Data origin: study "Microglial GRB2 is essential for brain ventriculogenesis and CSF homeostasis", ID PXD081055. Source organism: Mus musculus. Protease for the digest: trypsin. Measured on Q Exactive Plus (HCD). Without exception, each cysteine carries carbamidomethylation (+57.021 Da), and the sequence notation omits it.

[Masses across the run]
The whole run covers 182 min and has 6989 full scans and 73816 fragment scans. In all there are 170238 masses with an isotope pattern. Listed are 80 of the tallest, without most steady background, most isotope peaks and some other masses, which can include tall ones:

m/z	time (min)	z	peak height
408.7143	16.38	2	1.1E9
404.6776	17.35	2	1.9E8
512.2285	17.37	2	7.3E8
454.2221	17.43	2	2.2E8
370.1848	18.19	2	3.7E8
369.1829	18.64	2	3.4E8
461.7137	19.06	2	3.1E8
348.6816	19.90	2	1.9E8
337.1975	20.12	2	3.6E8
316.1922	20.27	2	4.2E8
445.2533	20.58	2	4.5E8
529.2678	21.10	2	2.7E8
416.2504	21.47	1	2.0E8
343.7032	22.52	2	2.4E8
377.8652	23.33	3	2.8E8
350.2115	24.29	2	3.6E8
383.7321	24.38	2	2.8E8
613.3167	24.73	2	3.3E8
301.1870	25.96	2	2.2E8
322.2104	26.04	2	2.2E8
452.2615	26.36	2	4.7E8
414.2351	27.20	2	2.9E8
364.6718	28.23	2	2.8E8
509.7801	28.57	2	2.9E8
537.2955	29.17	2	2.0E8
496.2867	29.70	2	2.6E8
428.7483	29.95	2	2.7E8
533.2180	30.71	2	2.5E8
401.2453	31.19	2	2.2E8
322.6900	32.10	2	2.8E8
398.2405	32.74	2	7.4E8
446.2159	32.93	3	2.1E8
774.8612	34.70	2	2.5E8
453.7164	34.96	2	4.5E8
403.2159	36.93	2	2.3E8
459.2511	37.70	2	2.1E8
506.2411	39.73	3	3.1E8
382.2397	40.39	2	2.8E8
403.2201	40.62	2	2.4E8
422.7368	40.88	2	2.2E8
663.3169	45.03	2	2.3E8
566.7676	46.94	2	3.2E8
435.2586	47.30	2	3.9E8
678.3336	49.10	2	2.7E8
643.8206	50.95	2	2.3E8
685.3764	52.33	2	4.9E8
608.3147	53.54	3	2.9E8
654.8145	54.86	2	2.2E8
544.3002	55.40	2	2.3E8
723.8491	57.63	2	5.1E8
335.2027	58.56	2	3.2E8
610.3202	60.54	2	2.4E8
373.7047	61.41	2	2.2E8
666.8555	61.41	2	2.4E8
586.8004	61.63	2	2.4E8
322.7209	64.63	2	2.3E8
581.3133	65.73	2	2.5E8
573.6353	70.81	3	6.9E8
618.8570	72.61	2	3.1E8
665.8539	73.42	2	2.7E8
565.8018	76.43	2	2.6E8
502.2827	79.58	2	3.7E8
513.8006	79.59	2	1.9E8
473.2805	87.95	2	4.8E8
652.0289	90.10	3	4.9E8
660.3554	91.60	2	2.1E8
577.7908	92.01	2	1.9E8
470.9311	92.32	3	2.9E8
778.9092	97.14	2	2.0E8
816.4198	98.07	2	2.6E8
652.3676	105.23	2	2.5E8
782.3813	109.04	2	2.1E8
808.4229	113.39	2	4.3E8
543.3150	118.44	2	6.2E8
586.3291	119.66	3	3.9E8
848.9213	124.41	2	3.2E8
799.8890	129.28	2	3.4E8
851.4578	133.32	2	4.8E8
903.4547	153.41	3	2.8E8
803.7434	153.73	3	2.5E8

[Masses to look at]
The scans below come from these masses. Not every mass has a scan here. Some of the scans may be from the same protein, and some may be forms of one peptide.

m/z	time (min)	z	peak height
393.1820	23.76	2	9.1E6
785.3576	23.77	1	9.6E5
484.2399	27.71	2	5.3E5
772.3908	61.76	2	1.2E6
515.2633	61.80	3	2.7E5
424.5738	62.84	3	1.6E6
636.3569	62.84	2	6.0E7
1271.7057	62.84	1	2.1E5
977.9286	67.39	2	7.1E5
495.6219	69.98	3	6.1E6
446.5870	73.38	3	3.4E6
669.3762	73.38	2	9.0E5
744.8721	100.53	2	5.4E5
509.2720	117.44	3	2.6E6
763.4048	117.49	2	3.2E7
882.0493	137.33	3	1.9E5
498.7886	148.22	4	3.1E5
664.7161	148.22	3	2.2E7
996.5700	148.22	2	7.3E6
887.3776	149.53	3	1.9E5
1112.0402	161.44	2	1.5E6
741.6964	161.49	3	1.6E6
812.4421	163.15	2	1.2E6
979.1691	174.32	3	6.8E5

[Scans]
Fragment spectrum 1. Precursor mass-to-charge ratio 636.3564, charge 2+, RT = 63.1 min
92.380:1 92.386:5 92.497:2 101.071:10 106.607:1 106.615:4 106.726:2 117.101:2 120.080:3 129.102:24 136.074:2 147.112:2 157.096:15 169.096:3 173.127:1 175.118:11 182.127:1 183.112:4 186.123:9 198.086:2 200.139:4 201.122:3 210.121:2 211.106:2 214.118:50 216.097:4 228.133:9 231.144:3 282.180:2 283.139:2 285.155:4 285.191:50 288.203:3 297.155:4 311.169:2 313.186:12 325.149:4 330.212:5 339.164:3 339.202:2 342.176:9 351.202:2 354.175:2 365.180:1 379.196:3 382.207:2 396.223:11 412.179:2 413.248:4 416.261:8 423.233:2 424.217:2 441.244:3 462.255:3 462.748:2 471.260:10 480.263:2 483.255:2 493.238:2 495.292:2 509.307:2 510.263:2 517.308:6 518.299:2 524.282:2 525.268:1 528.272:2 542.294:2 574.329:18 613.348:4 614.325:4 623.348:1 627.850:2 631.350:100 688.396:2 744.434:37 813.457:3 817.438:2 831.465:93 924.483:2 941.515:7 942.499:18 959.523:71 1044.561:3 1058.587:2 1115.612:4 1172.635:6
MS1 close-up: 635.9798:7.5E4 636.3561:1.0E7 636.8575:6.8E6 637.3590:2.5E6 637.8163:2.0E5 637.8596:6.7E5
Ions assigned:
175.118 y1 +R
288.203 y2 +L
416.261 y4 +GA
517.308 y5 +T
574.329 y6 +G
631.350 y7 +G
744.434 y8 +L
831.465 y9 +S
959.523 y10 +Q
480.263 y10++
1058.587 y11 +V
1115.612 y12 +G
1172.635 y13 +G
157.096 b2 +VG
214.118 b3 +G
313.186 b4 +V
441.244 b5 +Q
528.272 b6 +S
614.325 y7-NH3
813.457 y9-H2O
941.515 y10-H2O
942.499 y10-NH3
471.260 y10-H2O++
423.233 b5-H2O
424.217 b5-NH3
510.263 b6-H2O
623.348 b7-H2O
129.102 a2
186.123 a3
285.191 a4
413.248 a5
173.127 internal-SL-CO
183.112 internal-SL-H2O
198.086 internal-QS-H2O
200.139 internal-VQ-CO
201.122 internal-SL
216.097 internal-QS
228.133 internal-VQ
285.155 internal-GVQ
342.176 internal-GGVQ
101.071 Imm-Q
Assignment: VGGVQSLGGTGALR
Confidence in the match: 99%
Other candidates: none close

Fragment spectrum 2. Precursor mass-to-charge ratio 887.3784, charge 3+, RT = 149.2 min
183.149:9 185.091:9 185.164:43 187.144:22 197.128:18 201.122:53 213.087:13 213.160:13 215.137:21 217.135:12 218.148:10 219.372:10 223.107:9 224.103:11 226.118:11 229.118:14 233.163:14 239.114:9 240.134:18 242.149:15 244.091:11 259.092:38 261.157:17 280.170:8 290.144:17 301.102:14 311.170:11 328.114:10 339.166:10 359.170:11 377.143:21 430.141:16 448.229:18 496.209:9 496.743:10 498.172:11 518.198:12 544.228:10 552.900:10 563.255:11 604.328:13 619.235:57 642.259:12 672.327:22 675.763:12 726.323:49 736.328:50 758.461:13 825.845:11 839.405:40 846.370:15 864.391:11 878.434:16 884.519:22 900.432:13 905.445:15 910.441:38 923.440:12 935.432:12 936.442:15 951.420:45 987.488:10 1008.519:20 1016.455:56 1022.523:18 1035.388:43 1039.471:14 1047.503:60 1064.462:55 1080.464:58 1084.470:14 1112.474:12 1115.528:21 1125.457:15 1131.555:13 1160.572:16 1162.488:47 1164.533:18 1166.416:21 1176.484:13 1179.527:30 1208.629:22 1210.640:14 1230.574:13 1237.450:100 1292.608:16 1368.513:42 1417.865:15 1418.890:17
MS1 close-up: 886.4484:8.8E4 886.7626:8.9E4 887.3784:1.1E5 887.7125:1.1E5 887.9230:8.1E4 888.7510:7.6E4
Ions assigned:
290.144 y2 +DR
736.328 y6
864.391 y7 +Q
951.420 y8 +S
1080.464 y9 +E
1179.527 y10 +V
1292.608 y11 +L
642.259 b5
1035.388 b8 +FMD
518.198 b8++
1166.416 b9 +M
1237.450 b10 +A
619.235 b10++
1368.513 b11 +M
672.327 y6-CH4SO
846.370 y7-H2O
1016.455 y9-CH4SO
1115.528 y10-CH4SO
1162.488 y10-NH3
675.763 b11-H2O++
215.137 a2
Assignment: ELHDM(ox)FMDMAMLVESQGEM(ox)IDR
Confidence in the match: 85%
Other candidates: ELHDMFM(ox)DMAMLVESQGEM(ox)IDR (10%)
Localization is not certain.

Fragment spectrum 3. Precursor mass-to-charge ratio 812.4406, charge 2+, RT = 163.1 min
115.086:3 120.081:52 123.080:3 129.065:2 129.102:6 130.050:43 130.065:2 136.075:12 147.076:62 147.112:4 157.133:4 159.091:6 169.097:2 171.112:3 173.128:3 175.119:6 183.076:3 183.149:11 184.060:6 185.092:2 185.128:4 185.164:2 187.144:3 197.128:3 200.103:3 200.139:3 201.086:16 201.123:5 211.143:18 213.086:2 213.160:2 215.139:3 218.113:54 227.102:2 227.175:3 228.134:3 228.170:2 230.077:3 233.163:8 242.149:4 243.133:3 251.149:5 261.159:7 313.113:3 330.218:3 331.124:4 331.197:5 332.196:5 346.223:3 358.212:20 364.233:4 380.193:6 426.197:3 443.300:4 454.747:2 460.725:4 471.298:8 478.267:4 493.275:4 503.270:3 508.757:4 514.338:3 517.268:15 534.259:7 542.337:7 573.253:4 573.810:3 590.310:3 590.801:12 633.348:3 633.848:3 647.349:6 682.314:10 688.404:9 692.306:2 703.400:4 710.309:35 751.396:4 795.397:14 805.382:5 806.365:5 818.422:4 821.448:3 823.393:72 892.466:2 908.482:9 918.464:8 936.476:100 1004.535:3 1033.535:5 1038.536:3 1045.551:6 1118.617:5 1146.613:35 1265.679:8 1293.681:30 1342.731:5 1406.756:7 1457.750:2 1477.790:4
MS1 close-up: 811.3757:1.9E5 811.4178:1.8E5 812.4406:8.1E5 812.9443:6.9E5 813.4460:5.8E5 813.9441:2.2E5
Ions assigned:
147.076 y1 +Q
218.113 y2 +A
331.197 y3 +L
478.267 y4 +F
688.404 y6 +PL
230.077 b2 +DN
331.124 b3 +T
573.253 b5 +IE
710.309 b6 +H
823.393 b7 +L
936.476 b8 +L
1033.535 b9 +P
517.268 b9++
1146.613 b10 +L
573.810 b10++
1293.681 b11 +F
647.349 b11++
1406.756 b12 +L
1477.790 b13 +A
129.065 y1-H2O
130.050 y1-NH3
200.103 y2-H2O
201.086 y2-NH3
313.113 b3-H2O
426.197 b4-H2O
805.382 b7-H2O
806.365 b7-NH3
918.464 b8-H2O
508.757 b9-NH3++
682.314 a6
795.397 a7
908.482 a8
1118.617 a10
1265.679 a11
157.133 internal-LA-CO
183.149 internal-LP-CO
185.128 internal-LA
187.144 internal-TI-CO
197.128 internal-TI-H2O
211.143 internal-LP
215.139 internal-TI
227.175 internal-LL
233.163 internal-LF-CO
243.133 internal-IE
251.149 internal-HL
261.159 internal-LF
332.196 internal-FLA
358.212 internal-PLF
364.233 internal-HLL
380.193 internal-IEH
471.298 internal-LPLF
493.275 internal-IEHL
120.081 Imm-F
Assignment: DNTIEHLLPLFLAQ
Confidence in the match: 99%
Other candidates: none close

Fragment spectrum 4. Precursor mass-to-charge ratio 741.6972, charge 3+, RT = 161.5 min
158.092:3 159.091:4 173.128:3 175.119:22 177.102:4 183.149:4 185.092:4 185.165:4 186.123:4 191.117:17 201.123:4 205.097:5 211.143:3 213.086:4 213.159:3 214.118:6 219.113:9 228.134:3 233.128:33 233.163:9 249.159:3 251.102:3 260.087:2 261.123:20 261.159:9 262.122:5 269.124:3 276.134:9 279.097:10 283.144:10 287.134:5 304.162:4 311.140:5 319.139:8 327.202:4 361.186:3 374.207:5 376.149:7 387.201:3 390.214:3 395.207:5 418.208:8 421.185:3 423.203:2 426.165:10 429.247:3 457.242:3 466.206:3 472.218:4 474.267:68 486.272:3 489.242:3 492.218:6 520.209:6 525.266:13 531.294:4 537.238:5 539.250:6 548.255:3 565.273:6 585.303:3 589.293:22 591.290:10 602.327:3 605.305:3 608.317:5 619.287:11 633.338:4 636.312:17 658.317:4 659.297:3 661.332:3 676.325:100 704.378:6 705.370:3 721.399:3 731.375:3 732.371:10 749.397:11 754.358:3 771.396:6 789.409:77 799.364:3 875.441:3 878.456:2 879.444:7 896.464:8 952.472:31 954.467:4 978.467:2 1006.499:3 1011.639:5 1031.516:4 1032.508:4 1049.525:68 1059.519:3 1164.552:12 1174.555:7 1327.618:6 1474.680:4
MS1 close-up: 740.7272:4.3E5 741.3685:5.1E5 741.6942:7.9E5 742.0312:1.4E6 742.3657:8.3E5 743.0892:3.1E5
Ions assigned:
175.119 y1 +R
304.162 y2 +E
474.267 y4 +GI
589.293 y5 +D
676.325 y6 +S
789.409 y7 +L
395.207 y7++
952.472 y8 +Y
1049.525 y9 +P
525.266 y9++
1164.552 y10 +D
1327.618 y11 +Y
1474.680 y12 +F
219.113 b2 +AF
276.134 b3 +G
423.203 b4 +F
636.312 b6 +NV
749.397 b7 +L
896.464 b8 +F
1059.519 b9 +Y
1174.555 b10 +D
158.092 y1-NH3
287.134 y2-NH3
457.242 y4-NH3
658.317 y6-H2O
659.297 y6-NH3
771.396 y7-H2O
1031.516 y9-H2O
1032.508 y9-NH3
619.287 b6-NH3
732.371 b7-NH3
878.456 b8-H2O
879.444 b8-NH3
191.117 a2
608.317 a6
721.399 a7
173.128 internal-LS-CO
177.102 internal-FG-CO
185.092 internal-DP-CO
185.165 internal-VL-CO
186.123 internal-NV-CO
201.123 internal-LS
205.097 internal-FG
213.086 internal-DP
213.159 internal-VL
214.118 internal-NV
233.128 internal-PY-CO
233.163 internal-LF-CO
251.102 internal-YD-CO
260.087 internal-SDG
261.123 internal-PY
261.159 internal-LF
279.097 internal-YD
283.144 internal-FY-CO
311.140 internal-FY
319.139 internal-GFN
327.202 internal-NVL
361.186 internal-FNV
374.207 internal-PYL
376.149 internal-YDP
418.208 internal-GFNV
426.165 internal-FYD
466.206 internal-FGFN
539.250 internal-LFYD
Assignment: AFGFNVLFYDPYLSDGIER
Confidence in the match: 99%
Other candidates: none close

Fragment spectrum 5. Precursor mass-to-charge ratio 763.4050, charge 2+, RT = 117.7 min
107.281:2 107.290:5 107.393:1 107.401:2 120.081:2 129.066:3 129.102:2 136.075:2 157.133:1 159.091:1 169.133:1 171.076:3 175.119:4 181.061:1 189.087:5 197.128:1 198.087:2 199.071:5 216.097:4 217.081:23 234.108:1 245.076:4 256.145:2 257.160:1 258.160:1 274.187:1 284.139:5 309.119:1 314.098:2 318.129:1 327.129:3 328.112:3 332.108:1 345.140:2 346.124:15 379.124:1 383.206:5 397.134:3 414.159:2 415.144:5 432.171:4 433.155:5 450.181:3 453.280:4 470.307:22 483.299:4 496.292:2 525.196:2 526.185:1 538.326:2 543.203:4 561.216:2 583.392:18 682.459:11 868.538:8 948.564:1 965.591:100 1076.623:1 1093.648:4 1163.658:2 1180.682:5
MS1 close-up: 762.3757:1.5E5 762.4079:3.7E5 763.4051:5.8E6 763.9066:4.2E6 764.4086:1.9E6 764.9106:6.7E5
Ions assigned:
175.119 y1 +R
274.187 y2 +V
470.307 y4 +PV
583.392 y5 +L
682.459 y6 +V
868.538 y7 +W
965.591 y8 +P
483.299 y8++
1093.648 y9 +Q
1180.682 y10 +S
217.081 b2 +TD
346.124 b3 +E
433.155 b4 +S
561.216 b5 +Q
257.160 y2-NH3
453.280 y4-NH3
948.564 y8-NH3
1076.623 y9-NH3
1163.658 y10-NH3
199.071 b2-H2O
328.112 b3-H2O
415.144 b4-H2O
543.203 b5-H2O
189.087 a2
318.129 a3
169.133 internal-PV-CO
197.128 internal-PV
198.087 internal-SQ-H2O
216.097 internal-SQ
245.076 internal-DE
256.145 internal-PW-CO
284.139 internal-PW
314.098 internal-DES-H2O
327.129 internal-ESQ-H2O
332.108 internal-DES
345.140 internal-ESQ
383.206 internal-PWV
496.292 internal-PWVL
159.091 Imm-W
Assignment: TDESQPWVLPVVR
Confidence in the match: 99%
Other candidates: none close

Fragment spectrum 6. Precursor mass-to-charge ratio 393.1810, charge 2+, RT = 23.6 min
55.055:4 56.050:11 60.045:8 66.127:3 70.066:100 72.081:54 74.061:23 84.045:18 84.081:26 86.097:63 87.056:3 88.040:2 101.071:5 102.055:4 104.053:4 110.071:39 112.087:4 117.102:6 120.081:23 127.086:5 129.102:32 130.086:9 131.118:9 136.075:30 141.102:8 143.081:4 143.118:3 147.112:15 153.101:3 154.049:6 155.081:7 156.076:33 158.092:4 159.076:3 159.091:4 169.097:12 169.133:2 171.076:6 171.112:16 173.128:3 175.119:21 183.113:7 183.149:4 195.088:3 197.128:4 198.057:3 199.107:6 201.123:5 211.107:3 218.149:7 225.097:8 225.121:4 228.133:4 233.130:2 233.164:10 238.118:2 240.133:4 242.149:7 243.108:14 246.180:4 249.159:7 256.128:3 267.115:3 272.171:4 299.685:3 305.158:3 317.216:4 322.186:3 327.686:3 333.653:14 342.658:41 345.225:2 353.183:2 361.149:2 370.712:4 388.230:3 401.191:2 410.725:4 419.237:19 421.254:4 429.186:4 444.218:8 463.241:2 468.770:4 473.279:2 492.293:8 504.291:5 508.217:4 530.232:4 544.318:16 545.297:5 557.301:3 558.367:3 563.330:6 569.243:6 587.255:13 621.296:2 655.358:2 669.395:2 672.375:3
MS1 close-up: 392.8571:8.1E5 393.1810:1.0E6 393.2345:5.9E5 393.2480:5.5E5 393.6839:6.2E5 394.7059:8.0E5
Ions assigned:
156.076 y1 +H
243.108 y2 +S
429.186 y3 +W
530.232 y4 +T
587.255 y5 +G
342.658 y6++ +P
199.107 b2 +TP
256.128 b3 +G
225.097 y2-H2O
569.243 y5-H2O
333.653 y6-H2O++
238.118 b3-H2O
74.061 a1
171.112 a2
228.133 a3
60.045 Imm-S
70.066 Imm-P
110.071 Imm-H
159.091 Imm-W
Assignment: TPGTWSH
Confidence in the match: 99%
Other candidates: none close

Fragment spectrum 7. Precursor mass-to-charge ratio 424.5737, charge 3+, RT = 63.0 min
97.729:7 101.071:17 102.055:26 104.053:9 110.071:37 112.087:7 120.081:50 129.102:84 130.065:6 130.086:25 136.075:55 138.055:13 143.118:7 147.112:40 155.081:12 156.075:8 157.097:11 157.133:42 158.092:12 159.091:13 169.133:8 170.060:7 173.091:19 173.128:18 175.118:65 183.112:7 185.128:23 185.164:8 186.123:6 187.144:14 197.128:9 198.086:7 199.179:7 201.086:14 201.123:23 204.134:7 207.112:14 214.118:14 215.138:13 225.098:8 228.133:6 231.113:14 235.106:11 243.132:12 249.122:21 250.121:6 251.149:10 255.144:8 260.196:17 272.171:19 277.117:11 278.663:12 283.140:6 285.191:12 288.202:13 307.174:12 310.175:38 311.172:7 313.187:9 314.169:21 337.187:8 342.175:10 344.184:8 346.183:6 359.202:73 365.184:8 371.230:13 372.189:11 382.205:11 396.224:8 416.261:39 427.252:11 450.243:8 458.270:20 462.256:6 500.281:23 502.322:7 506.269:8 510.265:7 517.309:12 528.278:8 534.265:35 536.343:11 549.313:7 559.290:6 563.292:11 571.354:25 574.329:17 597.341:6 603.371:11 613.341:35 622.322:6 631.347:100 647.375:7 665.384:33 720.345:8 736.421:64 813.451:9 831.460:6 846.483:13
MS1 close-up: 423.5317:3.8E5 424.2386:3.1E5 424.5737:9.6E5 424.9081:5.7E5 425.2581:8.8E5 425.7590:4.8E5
Same neutral mass as scan 1, in a different charge state and at about the same time. The peaks in common include scan 1's b6, y1, y2, y4, y5, y6, y7 and y9.
Ions assigned:
175.118 y1 +R
288.202 y2 +L
416.261 y4 +GA
517.309 y5 +T
574.329 y6 +G
631.347 y7 +G
831.460 y9 +SL
157.097 b2 +VG
214.118 b3 +G
313.187 b4 +V
528.278 b6 +QS
158.092 y1-NH3
500.281 y5-NH3
278.663 y6-H2O++
613.341 y7-H2O
307.174 y7-H2O++
813.451 y9-H2O
510.265 b6-H2O
129.102 a2
186.123 a3
285.191 a4
228.133 internal-LGG
342.175 internal-GGVQ
372.189 internal-GVQS
101.071 Imm-Q
112.087 Imm-R-NH3
Assignment: VGGVQSLGGTGALR
Confidence in the match: 99%
Other candidates: none close
Probably mixed in: IAELIYK, 2+, precursor 425.26. Ions: y1 147.112, b2 185.128, y2 310.175, b3 314.169, b4 427.252, y4 536.343, y5 665.384, y6 736.421

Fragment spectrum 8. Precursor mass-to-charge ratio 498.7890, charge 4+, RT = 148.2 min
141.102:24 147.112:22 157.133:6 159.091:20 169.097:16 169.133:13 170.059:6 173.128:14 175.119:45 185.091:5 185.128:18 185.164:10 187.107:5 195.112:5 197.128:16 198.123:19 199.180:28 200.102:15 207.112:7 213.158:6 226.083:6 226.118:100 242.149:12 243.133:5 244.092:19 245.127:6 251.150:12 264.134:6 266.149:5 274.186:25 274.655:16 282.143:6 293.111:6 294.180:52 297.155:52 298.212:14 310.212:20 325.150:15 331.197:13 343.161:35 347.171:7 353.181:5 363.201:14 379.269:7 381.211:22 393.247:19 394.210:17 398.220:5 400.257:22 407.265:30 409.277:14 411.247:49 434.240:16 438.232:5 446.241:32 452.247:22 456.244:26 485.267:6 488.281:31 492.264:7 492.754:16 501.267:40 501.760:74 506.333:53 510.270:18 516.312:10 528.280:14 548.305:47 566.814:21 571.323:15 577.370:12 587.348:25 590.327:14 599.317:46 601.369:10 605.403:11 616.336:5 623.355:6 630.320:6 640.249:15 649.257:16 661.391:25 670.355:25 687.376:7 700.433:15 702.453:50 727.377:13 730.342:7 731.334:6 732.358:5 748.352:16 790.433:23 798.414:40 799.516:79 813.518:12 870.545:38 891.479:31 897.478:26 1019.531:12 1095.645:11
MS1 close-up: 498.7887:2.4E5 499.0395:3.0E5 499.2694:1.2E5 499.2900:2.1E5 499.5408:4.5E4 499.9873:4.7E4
Ions assigned:
147.112 y1 +K
294.180 y2 +F
393.247 y3 +V
197.128 y3++
506.333 y4 +L
605.403 y5 +V
702.453 y6 +P
400.257 y7++ +P
870.545 y8 +A
1095.645 y10 +PQ
169.097 b2 +AP
266.149 b3 +P
353.181 b4 +S
452.247 b5 +V
599.317 b6 +F
670.355 b7 +A
798.414 b8 +Q
897.478 b9 +V
434.240 b5-H2O
141.102 a2
571.323 a6
264.134 internal-PPS-H2O
282.143 internal-PPS
297.155 internal-PQA
310.212 internal-PVL
347.171 internal-FAQ
381.211 internal-PPSV
394.210 internal-PQAP
407.265 internal-PPVL
409.277 internal-PVLV
446.241 internal-VFAQ
528.280 internal-PPSVF
590.327 internal-PQAPPV
630.320 internal-PSVFAQ
Assignment: APPSVFAQVPQAPPVLVFK
Confidence in the match: 99%
Other candidates: none close
Probably mixed in: QDVIYELIQTELHHVR, 4+, precursor 499.02. Ions: y1 175.119, b2 244.092, y2 274.186, b3 343.161, y3 411.247, b4 456.244, y4 548.305, y5 661.391, b6 748.352, y6 790.433, y7 891.479, y8 1019.531

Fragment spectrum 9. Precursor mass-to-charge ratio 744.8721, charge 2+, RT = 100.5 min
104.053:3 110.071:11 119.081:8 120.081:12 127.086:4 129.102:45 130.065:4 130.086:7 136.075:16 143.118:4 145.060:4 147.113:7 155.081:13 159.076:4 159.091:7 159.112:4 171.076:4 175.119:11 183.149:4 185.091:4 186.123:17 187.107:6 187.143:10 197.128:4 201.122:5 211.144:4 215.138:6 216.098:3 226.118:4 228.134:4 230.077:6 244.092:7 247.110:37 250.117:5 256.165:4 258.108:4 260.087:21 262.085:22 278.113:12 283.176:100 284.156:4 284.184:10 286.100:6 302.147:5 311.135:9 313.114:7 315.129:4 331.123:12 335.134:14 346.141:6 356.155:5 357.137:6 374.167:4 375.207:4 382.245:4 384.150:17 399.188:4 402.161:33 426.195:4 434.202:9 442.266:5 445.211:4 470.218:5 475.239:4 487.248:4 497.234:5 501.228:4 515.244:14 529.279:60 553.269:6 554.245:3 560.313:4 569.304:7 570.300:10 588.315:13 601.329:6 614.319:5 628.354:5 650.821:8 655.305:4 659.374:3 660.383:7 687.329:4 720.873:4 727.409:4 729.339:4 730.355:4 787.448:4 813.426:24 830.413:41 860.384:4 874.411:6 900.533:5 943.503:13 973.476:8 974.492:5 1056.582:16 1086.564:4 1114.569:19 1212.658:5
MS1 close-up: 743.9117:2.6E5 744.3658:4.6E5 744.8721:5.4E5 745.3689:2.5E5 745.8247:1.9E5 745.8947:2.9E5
Ions assigned:
147.113 y1 +K
588.315 y5
813.426 y8 +PGA
1114.569 y11 +PGF
262.085 b2 +TC
129.102 y1-H2O
130.086 y1-NH3
120.081 Imm-F
Assignment: TCLPGFPGAPCAIK
Confidence in the match: 45%
Other candidates: none close

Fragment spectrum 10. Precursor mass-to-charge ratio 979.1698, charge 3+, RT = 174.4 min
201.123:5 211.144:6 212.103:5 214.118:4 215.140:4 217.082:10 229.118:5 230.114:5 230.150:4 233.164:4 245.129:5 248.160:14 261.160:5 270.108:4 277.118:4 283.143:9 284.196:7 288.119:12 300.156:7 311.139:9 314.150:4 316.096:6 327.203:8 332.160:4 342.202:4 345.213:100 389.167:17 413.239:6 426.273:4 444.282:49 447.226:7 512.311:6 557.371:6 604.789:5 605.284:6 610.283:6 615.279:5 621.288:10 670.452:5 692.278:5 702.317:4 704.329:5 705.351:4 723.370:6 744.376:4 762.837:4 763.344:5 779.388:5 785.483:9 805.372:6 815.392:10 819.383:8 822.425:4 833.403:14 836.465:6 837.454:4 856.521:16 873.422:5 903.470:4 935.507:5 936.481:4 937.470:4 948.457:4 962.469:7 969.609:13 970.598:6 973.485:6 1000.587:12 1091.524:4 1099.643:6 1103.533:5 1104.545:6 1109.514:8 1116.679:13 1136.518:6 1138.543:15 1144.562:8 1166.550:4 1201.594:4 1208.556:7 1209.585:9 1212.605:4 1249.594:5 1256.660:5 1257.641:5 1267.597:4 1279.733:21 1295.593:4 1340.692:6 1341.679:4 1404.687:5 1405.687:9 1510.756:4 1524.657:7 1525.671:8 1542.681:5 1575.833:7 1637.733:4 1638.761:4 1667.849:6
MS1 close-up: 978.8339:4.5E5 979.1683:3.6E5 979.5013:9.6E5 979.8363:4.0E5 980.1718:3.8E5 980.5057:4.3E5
Ions assigned:
248.160 y2 +TK
345.213 y3 +P
444.282 y4 +V
557.371 y5 +L
670.452 y6 +L
785.483 y7 +D
856.521 y8 +A
969.609 y9 +L
1116.679 y10 +F
1279.733 y11 +Y
288.119 b3 +TAD
389.167 b4 +T
833.403 b8
1109.514 b10 +FE
1166.550 b11 +G
1542.681 b15
230.150 y2-H2O
327.203 y3-H2O
426.273 y4-H2O
1099.643 y10-NH3
270.108 b3-H2O
615.279 b6-H2O
702.317 b7-H2O
815.392 b8-H2O
962.469 b9-H2O
1091.524 b10-H2O
1524.657 b15-H2O
1637.733 b16-H2O
1138.543 a11
201.123 internal-SL
212.103 internal-AGT-H2O
215.140 internal-TI
217.082 internal-DT
229.118 internal-DL
230.114 internal-AGT
233.164 internal-LF-CO
245.129 internal-PF
261.160 internal-LF
277.118 internal-FE
283.143 internal-YF-CO
300.156 internal-LAD
311.139 internal-YF
314.150 internal-PFS-H2O
332.160 internal-PFS
342.202 internal-DLL
413.239 internal-LADL
447.226 internal-LFEG
1525.671 b15-H2O 13C
Assignment: TADTPFSLFEGM(ox)AGTIYFLADLLVPTK with an M+1 precursor
Confidence in the match: 99%
Other candidates: none close

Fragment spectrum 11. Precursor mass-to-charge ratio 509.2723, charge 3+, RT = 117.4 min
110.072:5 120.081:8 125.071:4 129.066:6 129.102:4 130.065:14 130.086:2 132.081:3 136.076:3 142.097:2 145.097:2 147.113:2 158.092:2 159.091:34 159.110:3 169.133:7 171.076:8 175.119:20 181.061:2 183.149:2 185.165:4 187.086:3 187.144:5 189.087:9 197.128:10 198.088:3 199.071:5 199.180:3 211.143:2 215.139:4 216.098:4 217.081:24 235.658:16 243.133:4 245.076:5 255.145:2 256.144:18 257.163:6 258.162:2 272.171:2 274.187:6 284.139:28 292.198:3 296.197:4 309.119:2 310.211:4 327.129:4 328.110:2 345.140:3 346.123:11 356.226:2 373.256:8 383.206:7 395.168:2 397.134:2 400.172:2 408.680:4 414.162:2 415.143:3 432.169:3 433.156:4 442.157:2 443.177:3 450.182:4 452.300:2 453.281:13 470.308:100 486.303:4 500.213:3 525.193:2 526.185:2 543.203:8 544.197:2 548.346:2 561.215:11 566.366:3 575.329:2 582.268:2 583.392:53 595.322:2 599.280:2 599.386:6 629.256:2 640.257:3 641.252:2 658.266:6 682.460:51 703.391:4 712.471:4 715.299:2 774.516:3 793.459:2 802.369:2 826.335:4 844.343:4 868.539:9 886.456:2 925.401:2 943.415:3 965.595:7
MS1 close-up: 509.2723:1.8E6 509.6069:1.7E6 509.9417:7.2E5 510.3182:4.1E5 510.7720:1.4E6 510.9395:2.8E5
The same neutral mass as scan 5, at another charge and at about the same time. The peaks in common include scan 5's b5, y1, y2, y4, y5, y6, y7 and y8.
Ions assigned:
175.119 y1 +R
274.187 y2 +V
373.256 y3 +V
470.308 y4 +P
235.658 y4++
583.392 y5 +L
292.198 y5++
682.460 y6 +V
868.539 y7 +W
965.595 y8 +P
217.081 b2 +TD
346.123 b3 +E
433.156 b4 +S
561.215 b5 +Q
658.266 b6 +P
844.343 b7 +W
943.415 b8 +V
158.092 y1-NH3
257.163 y2-NH3
356.226 y3-NH3
452.300 y4-H2O
453.281 y4-NH3
566.366 y5-NH3
199.071 b2-H2O
328.110 b3-H2O
415.143 b4-H2O
543.203 b5-H2O
640.257 b6-H2O
826.335 b7-H2O
925.401 b8-H2O
189.087 a2
169.133 internal-PV-CO
183.149 internal-LP-CO
197.128 internal-PV
198.088 internal-SQ-H2O
211.143 internal-LP
216.098 internal-SQ
245.076 internal-DE
256.144 internal-PW-CO
284.139 internal-PW
296.197 internal-PVV
310.211 internal-VLP
327.129 internal-ESQ-H2O
345.140 internal-ESQ
383.206 internal-PWV
159.091 Imm-W
Assignment: TDESQPWVLPVVR
Confidence in the match: 99%
Other candidates: none close

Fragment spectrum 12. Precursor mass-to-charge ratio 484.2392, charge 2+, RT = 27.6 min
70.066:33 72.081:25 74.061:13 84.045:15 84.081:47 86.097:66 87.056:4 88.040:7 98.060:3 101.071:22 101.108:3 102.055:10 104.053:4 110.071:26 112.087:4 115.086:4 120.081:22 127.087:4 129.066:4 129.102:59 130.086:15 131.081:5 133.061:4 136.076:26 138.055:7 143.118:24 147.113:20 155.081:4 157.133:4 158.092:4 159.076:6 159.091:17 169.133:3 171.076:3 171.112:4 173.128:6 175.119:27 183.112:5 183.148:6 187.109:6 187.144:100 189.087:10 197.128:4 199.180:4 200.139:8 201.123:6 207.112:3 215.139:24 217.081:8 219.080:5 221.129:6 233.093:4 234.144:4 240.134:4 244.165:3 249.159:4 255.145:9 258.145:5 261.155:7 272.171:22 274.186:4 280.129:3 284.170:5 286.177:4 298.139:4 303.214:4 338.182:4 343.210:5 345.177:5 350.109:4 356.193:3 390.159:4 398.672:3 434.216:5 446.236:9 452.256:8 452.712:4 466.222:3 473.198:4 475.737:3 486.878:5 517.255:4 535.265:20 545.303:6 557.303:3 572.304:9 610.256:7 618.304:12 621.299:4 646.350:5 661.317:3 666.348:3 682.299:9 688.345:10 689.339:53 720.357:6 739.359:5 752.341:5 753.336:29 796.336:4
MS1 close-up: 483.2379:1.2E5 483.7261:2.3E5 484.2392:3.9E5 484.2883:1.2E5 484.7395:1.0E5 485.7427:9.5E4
Ions assigned:
175.119 y1 +R
434.216 y3 +MQ
535.265 y4 +T
682.299 y5 +M(ox)
753.336 y6 +A
215.139 b2 +TL
286.177 b3 +A
158.092 y1-NH3
517.255 y4-H2O
618.304 y5-CH4SO
689.339 y6-CH4SO
197.128 b2-H2O
74.061 a1
187.144 a2
84.045 Imm-Q-NH3
86.097 Imm-L/I
101.071 Imm-Q
104.053 Imm-M
112.087 Imm-R-NH3
Assignment: TLAM(ox)TMQR
Confidence in the match: 99%
Other candidates: none close

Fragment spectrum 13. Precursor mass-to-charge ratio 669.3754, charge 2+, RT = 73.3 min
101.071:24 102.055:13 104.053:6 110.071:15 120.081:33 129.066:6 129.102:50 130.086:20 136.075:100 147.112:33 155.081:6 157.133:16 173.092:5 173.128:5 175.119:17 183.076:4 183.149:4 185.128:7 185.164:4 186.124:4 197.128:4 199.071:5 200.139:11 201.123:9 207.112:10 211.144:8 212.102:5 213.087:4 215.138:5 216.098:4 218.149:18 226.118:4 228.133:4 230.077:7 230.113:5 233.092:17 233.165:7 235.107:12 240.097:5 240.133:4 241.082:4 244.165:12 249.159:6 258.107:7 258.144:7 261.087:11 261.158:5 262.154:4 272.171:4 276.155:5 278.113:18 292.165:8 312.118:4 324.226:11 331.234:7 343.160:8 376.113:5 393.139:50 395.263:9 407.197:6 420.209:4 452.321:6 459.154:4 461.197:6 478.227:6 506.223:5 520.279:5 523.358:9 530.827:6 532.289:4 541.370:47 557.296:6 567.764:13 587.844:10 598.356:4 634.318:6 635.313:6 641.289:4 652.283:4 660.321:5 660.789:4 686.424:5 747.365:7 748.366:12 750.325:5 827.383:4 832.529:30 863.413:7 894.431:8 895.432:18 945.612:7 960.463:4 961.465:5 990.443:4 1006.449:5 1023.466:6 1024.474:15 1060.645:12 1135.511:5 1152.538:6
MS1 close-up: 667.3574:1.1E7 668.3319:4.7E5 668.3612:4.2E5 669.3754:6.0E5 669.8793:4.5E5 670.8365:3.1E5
Ions assigned:
147.112 y1 +K
218.149 y2 +A
331.234 y3 +L
541.370 y5 +PL
832.529 y7 +YK
945.612 y8 +I
1060.645 y9 +D
530.827 y9++
587.844 y10++ +N
278.113 b2 +YN
393.139 b3 +D
506.223 b4 +I
894.431 b7 +YKP
129.102 y1-H2O
130.086 y1-NH3
200.139 y2-H2O
201.123 y2-NH3
261.087 b2-NH3
376.113 b3-NH3
478.227 a4
324.226 internal-PLL
343.160 internal-NDI
395.263 internal-PLLA
452.321 internal-KPLL
520.279 internal-DIYK
136.075 Imm-Y
Assignment: YNDIYKPLLAK
Confidence in the match: 99%
Other candidates: none close

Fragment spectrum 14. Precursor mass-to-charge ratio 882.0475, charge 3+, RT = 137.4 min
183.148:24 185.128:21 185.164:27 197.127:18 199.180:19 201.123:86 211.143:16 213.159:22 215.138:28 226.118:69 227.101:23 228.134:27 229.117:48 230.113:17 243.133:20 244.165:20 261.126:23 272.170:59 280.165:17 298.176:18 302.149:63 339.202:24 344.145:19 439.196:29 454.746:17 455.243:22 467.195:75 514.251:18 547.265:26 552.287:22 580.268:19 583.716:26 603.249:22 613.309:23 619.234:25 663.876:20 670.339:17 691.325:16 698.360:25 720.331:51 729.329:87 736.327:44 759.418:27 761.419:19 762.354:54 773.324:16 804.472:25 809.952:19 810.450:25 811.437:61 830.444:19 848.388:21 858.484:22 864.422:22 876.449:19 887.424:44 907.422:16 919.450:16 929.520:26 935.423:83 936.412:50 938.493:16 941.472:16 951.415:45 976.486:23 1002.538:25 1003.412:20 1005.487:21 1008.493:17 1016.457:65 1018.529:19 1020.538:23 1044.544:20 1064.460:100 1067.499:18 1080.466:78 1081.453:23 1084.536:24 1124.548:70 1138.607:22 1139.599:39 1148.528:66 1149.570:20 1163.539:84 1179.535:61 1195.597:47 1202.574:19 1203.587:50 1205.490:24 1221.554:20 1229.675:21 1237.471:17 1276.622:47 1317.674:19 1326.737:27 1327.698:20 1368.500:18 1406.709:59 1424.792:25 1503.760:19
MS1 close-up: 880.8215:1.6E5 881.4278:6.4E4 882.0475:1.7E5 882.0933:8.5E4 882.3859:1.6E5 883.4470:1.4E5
Relative to scan 2, the neutral mass is about 15.99 Da lighter. Shared peaks include that scan's b10, b10++ and b11. Moved by the same mass: that scan's y6 to 720.331, y7 to 848.388, y8 to 935.423, y9 to 1064.460, y10 to 1163.539.
Ions assigned:
720.331 y6
848.388 y7 +Q
935.423 y8 +S
1064.460 y9 +E
1163.539 y10 +V
1276.622 y11 +L
243.133 b2 +EL
773.324 b6
583.716 b9++ +M(ox)DM
1237.471 b10 +A
619.234 b10++
1368.500 b11 +M
215.138 a2
Assignment: ELHDMFM(ox)DMAMLVESQGEMIDR
Confidence in the match: 50%
Other candidates: ELHDMFMDM(ox)AMLVESQGEMIDR (35%)
Localization is not certain.

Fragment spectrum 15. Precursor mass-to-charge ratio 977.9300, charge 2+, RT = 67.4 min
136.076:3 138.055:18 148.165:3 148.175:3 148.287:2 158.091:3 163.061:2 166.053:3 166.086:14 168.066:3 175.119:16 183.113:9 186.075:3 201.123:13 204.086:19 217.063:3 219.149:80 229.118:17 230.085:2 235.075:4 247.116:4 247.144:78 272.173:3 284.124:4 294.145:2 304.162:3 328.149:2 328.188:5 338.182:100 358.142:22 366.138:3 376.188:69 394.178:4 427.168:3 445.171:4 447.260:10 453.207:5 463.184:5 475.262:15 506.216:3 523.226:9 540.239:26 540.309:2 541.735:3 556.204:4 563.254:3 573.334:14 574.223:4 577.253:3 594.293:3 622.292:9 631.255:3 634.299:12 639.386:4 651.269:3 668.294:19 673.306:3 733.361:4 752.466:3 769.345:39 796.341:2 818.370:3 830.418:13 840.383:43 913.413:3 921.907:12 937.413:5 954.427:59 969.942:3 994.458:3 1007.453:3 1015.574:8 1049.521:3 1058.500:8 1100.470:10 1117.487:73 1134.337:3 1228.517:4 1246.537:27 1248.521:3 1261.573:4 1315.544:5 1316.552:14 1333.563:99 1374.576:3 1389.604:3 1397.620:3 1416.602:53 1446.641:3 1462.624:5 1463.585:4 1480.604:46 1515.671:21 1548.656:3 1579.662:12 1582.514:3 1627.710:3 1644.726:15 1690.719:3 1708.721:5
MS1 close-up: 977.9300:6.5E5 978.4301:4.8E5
Ions assigned:
175.119 y1 +R
338.182 y2 +Y
453.207 y3 +D
540.239 y4 +S
668.294 y5 +Q
769.345 y6 +T
840.383 y7 +A
954.427 y8 +N
1117.487 y9 +Y
1246.537 y10 +E
1333.563 y11 +S
1480.604 y12 +M(ox)
1579.662 y13 +V
1708.721 y14 +E
247.144 b2 +FV
376.188 b3 +E
475.262 b4 +V
622.292 b5 +M(ox)
158.091 y1-NH3
651.269 y5-NH3
937.413 y8-NH3
1100.470 y9-NH3
1228.517 y10-H2O
1315.544 y11-H2O
1316.552 y11-NH3
1416.602 y12-CH4SO
1463.585 y12-NH3
1515.671 y13-CH4SO
1690.719 y14-H2O
1397.620 b12-H2O
219.149 a2
447.260 a4
594.293 a5
201.123 internal-VE-CO
217.063 internal-M(ox)S-H2O
229.118 internal-VE
235.075 internal-M(ox)S
328.188 internal-VEV
463.184 internal-EVM(ox)S
136.076 Imm-Y
Assignment: FVEVM(ox)SEYNATQSDYR
Confidence in the match: 99%
Other candidates: none close

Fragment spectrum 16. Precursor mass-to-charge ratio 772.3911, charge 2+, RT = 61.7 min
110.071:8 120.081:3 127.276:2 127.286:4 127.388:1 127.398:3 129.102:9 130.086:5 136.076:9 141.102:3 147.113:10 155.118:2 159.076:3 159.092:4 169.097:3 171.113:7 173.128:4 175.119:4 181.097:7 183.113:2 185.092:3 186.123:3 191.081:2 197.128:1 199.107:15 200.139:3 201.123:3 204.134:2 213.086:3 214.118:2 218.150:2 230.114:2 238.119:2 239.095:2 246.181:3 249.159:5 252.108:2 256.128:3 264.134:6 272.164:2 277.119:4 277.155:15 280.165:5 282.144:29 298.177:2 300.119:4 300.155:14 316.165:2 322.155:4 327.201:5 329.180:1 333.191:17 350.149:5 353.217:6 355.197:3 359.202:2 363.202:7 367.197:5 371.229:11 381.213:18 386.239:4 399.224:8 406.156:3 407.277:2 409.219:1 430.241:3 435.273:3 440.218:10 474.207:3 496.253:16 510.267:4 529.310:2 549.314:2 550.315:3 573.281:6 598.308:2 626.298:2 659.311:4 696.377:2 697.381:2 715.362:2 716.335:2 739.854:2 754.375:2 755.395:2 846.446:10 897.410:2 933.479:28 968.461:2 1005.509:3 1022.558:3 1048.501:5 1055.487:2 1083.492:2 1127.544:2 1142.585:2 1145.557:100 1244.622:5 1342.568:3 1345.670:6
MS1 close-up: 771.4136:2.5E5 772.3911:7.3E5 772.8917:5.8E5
Ions assigned:
175.119 y1 +R
430.241 y4 +GPT
529.310 y5 +V
846.446 y8 +PGY
933.479 y9 +S
1048.501 y10 +D
1145.557 y11 +P
573.281 y11++
1244.622 y12 +V
1345.670 y13 +T
199.107 b2 +TP
300.155 b3 +T
399.224 b4 +V
1127.544 y11-H2O
181.097 b2-H2O
282.144 b3-H2O
381.213 b4-H2O
171.113 a2
371.229 a4
173.128 internal-TV-CO
183.113 internal-TV-H2O
185.092 internal-SP
197.128 internal-VP
201.123 internal-TV
213.086 internal-PD
238.119 internal-GPT-H2O
256.128 internal-GPT
280.165 internal-PTV-H2O
298.177 internal-PTV
300.119 internal-PDS
355.197 internal-VGPT
136.076 Imm-Y
Assignment: TPTVPDSPGYVGPTR
Confidence in the match: 99%
Other candidates: none close

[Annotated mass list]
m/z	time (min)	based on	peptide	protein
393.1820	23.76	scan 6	TPGTWSH	Got1
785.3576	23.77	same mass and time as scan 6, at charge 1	TPGTWSH	Got1
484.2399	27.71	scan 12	TLAM(ox)TMQR	Phactr1
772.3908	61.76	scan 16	TPTVPDSPGYVGPTR	Mtss2
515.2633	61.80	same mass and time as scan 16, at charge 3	TPTVPDSPGYVGPTR	Mtss2
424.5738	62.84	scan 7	VGGVQSLGGTGALR	Got1
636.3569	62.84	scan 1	VGGVQSLGGTGALR	Got1
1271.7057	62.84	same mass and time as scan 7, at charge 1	VGGVQSLGGTGALR	Got1
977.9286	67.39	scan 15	FVEVM(ox)SEYNATQSDYR	Stx1a
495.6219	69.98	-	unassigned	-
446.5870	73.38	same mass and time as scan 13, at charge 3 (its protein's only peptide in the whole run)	YNDIYKPLLAK	Nap1l5 (rests on one peptide)
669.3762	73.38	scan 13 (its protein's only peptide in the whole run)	YNDIYKPLLAK	Nap1l5 (rests on one peptide)
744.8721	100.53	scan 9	TCLPGFPGAPCAIK (only a guess)	Hcfc1, if the peptide is right
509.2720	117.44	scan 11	TDESQPWVLPVVR	Got1
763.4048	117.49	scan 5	TDESQPWVLPVVR	Got1
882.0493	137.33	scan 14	ELHDMFM(ox)DMAMLVESQGEMIDR (site uncertain)	Stx1a
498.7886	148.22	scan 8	APPSVFAQVPQAPPVLVFK	Got1
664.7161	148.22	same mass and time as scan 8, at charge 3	APPSVFAQVPQAPPVLVFK	Got1
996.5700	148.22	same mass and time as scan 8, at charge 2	APPSVFAQVPQAPPVLVFK	Got1
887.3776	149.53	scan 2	ELHDM(ox)FMDMAMLVESQGEM(ox)IDR (site uncertain)	Stx1a
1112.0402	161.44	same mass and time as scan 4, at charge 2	AFGFNVLFYDPYLSDGIER	Ctbp1
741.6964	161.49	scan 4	AFGFNVLFYDPYLSDGIER	Ctbp1
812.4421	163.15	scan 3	DNTIEHLLPLFLAQ	Ppp2r1a
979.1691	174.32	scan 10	TADTPFSLFEGM(ox)AGTIYFLADLLVPTK with an M+1 precursor	Lancl1

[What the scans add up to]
- Scans 1, 5, 6, 7, 8 and 11: 4 peptides of Aspartate aminotransferase, cytoplasmic (Got1, P05201). These scans cover residues 2-20, 43-55, 101-114 and 347-353 of its 413 residues.
- Scans 2, 14 and 15: 2 peptides of Syntaxin-1A (Stx1a, O35526). These scans cover residues 127-142 and 211-232 of its 288 residues.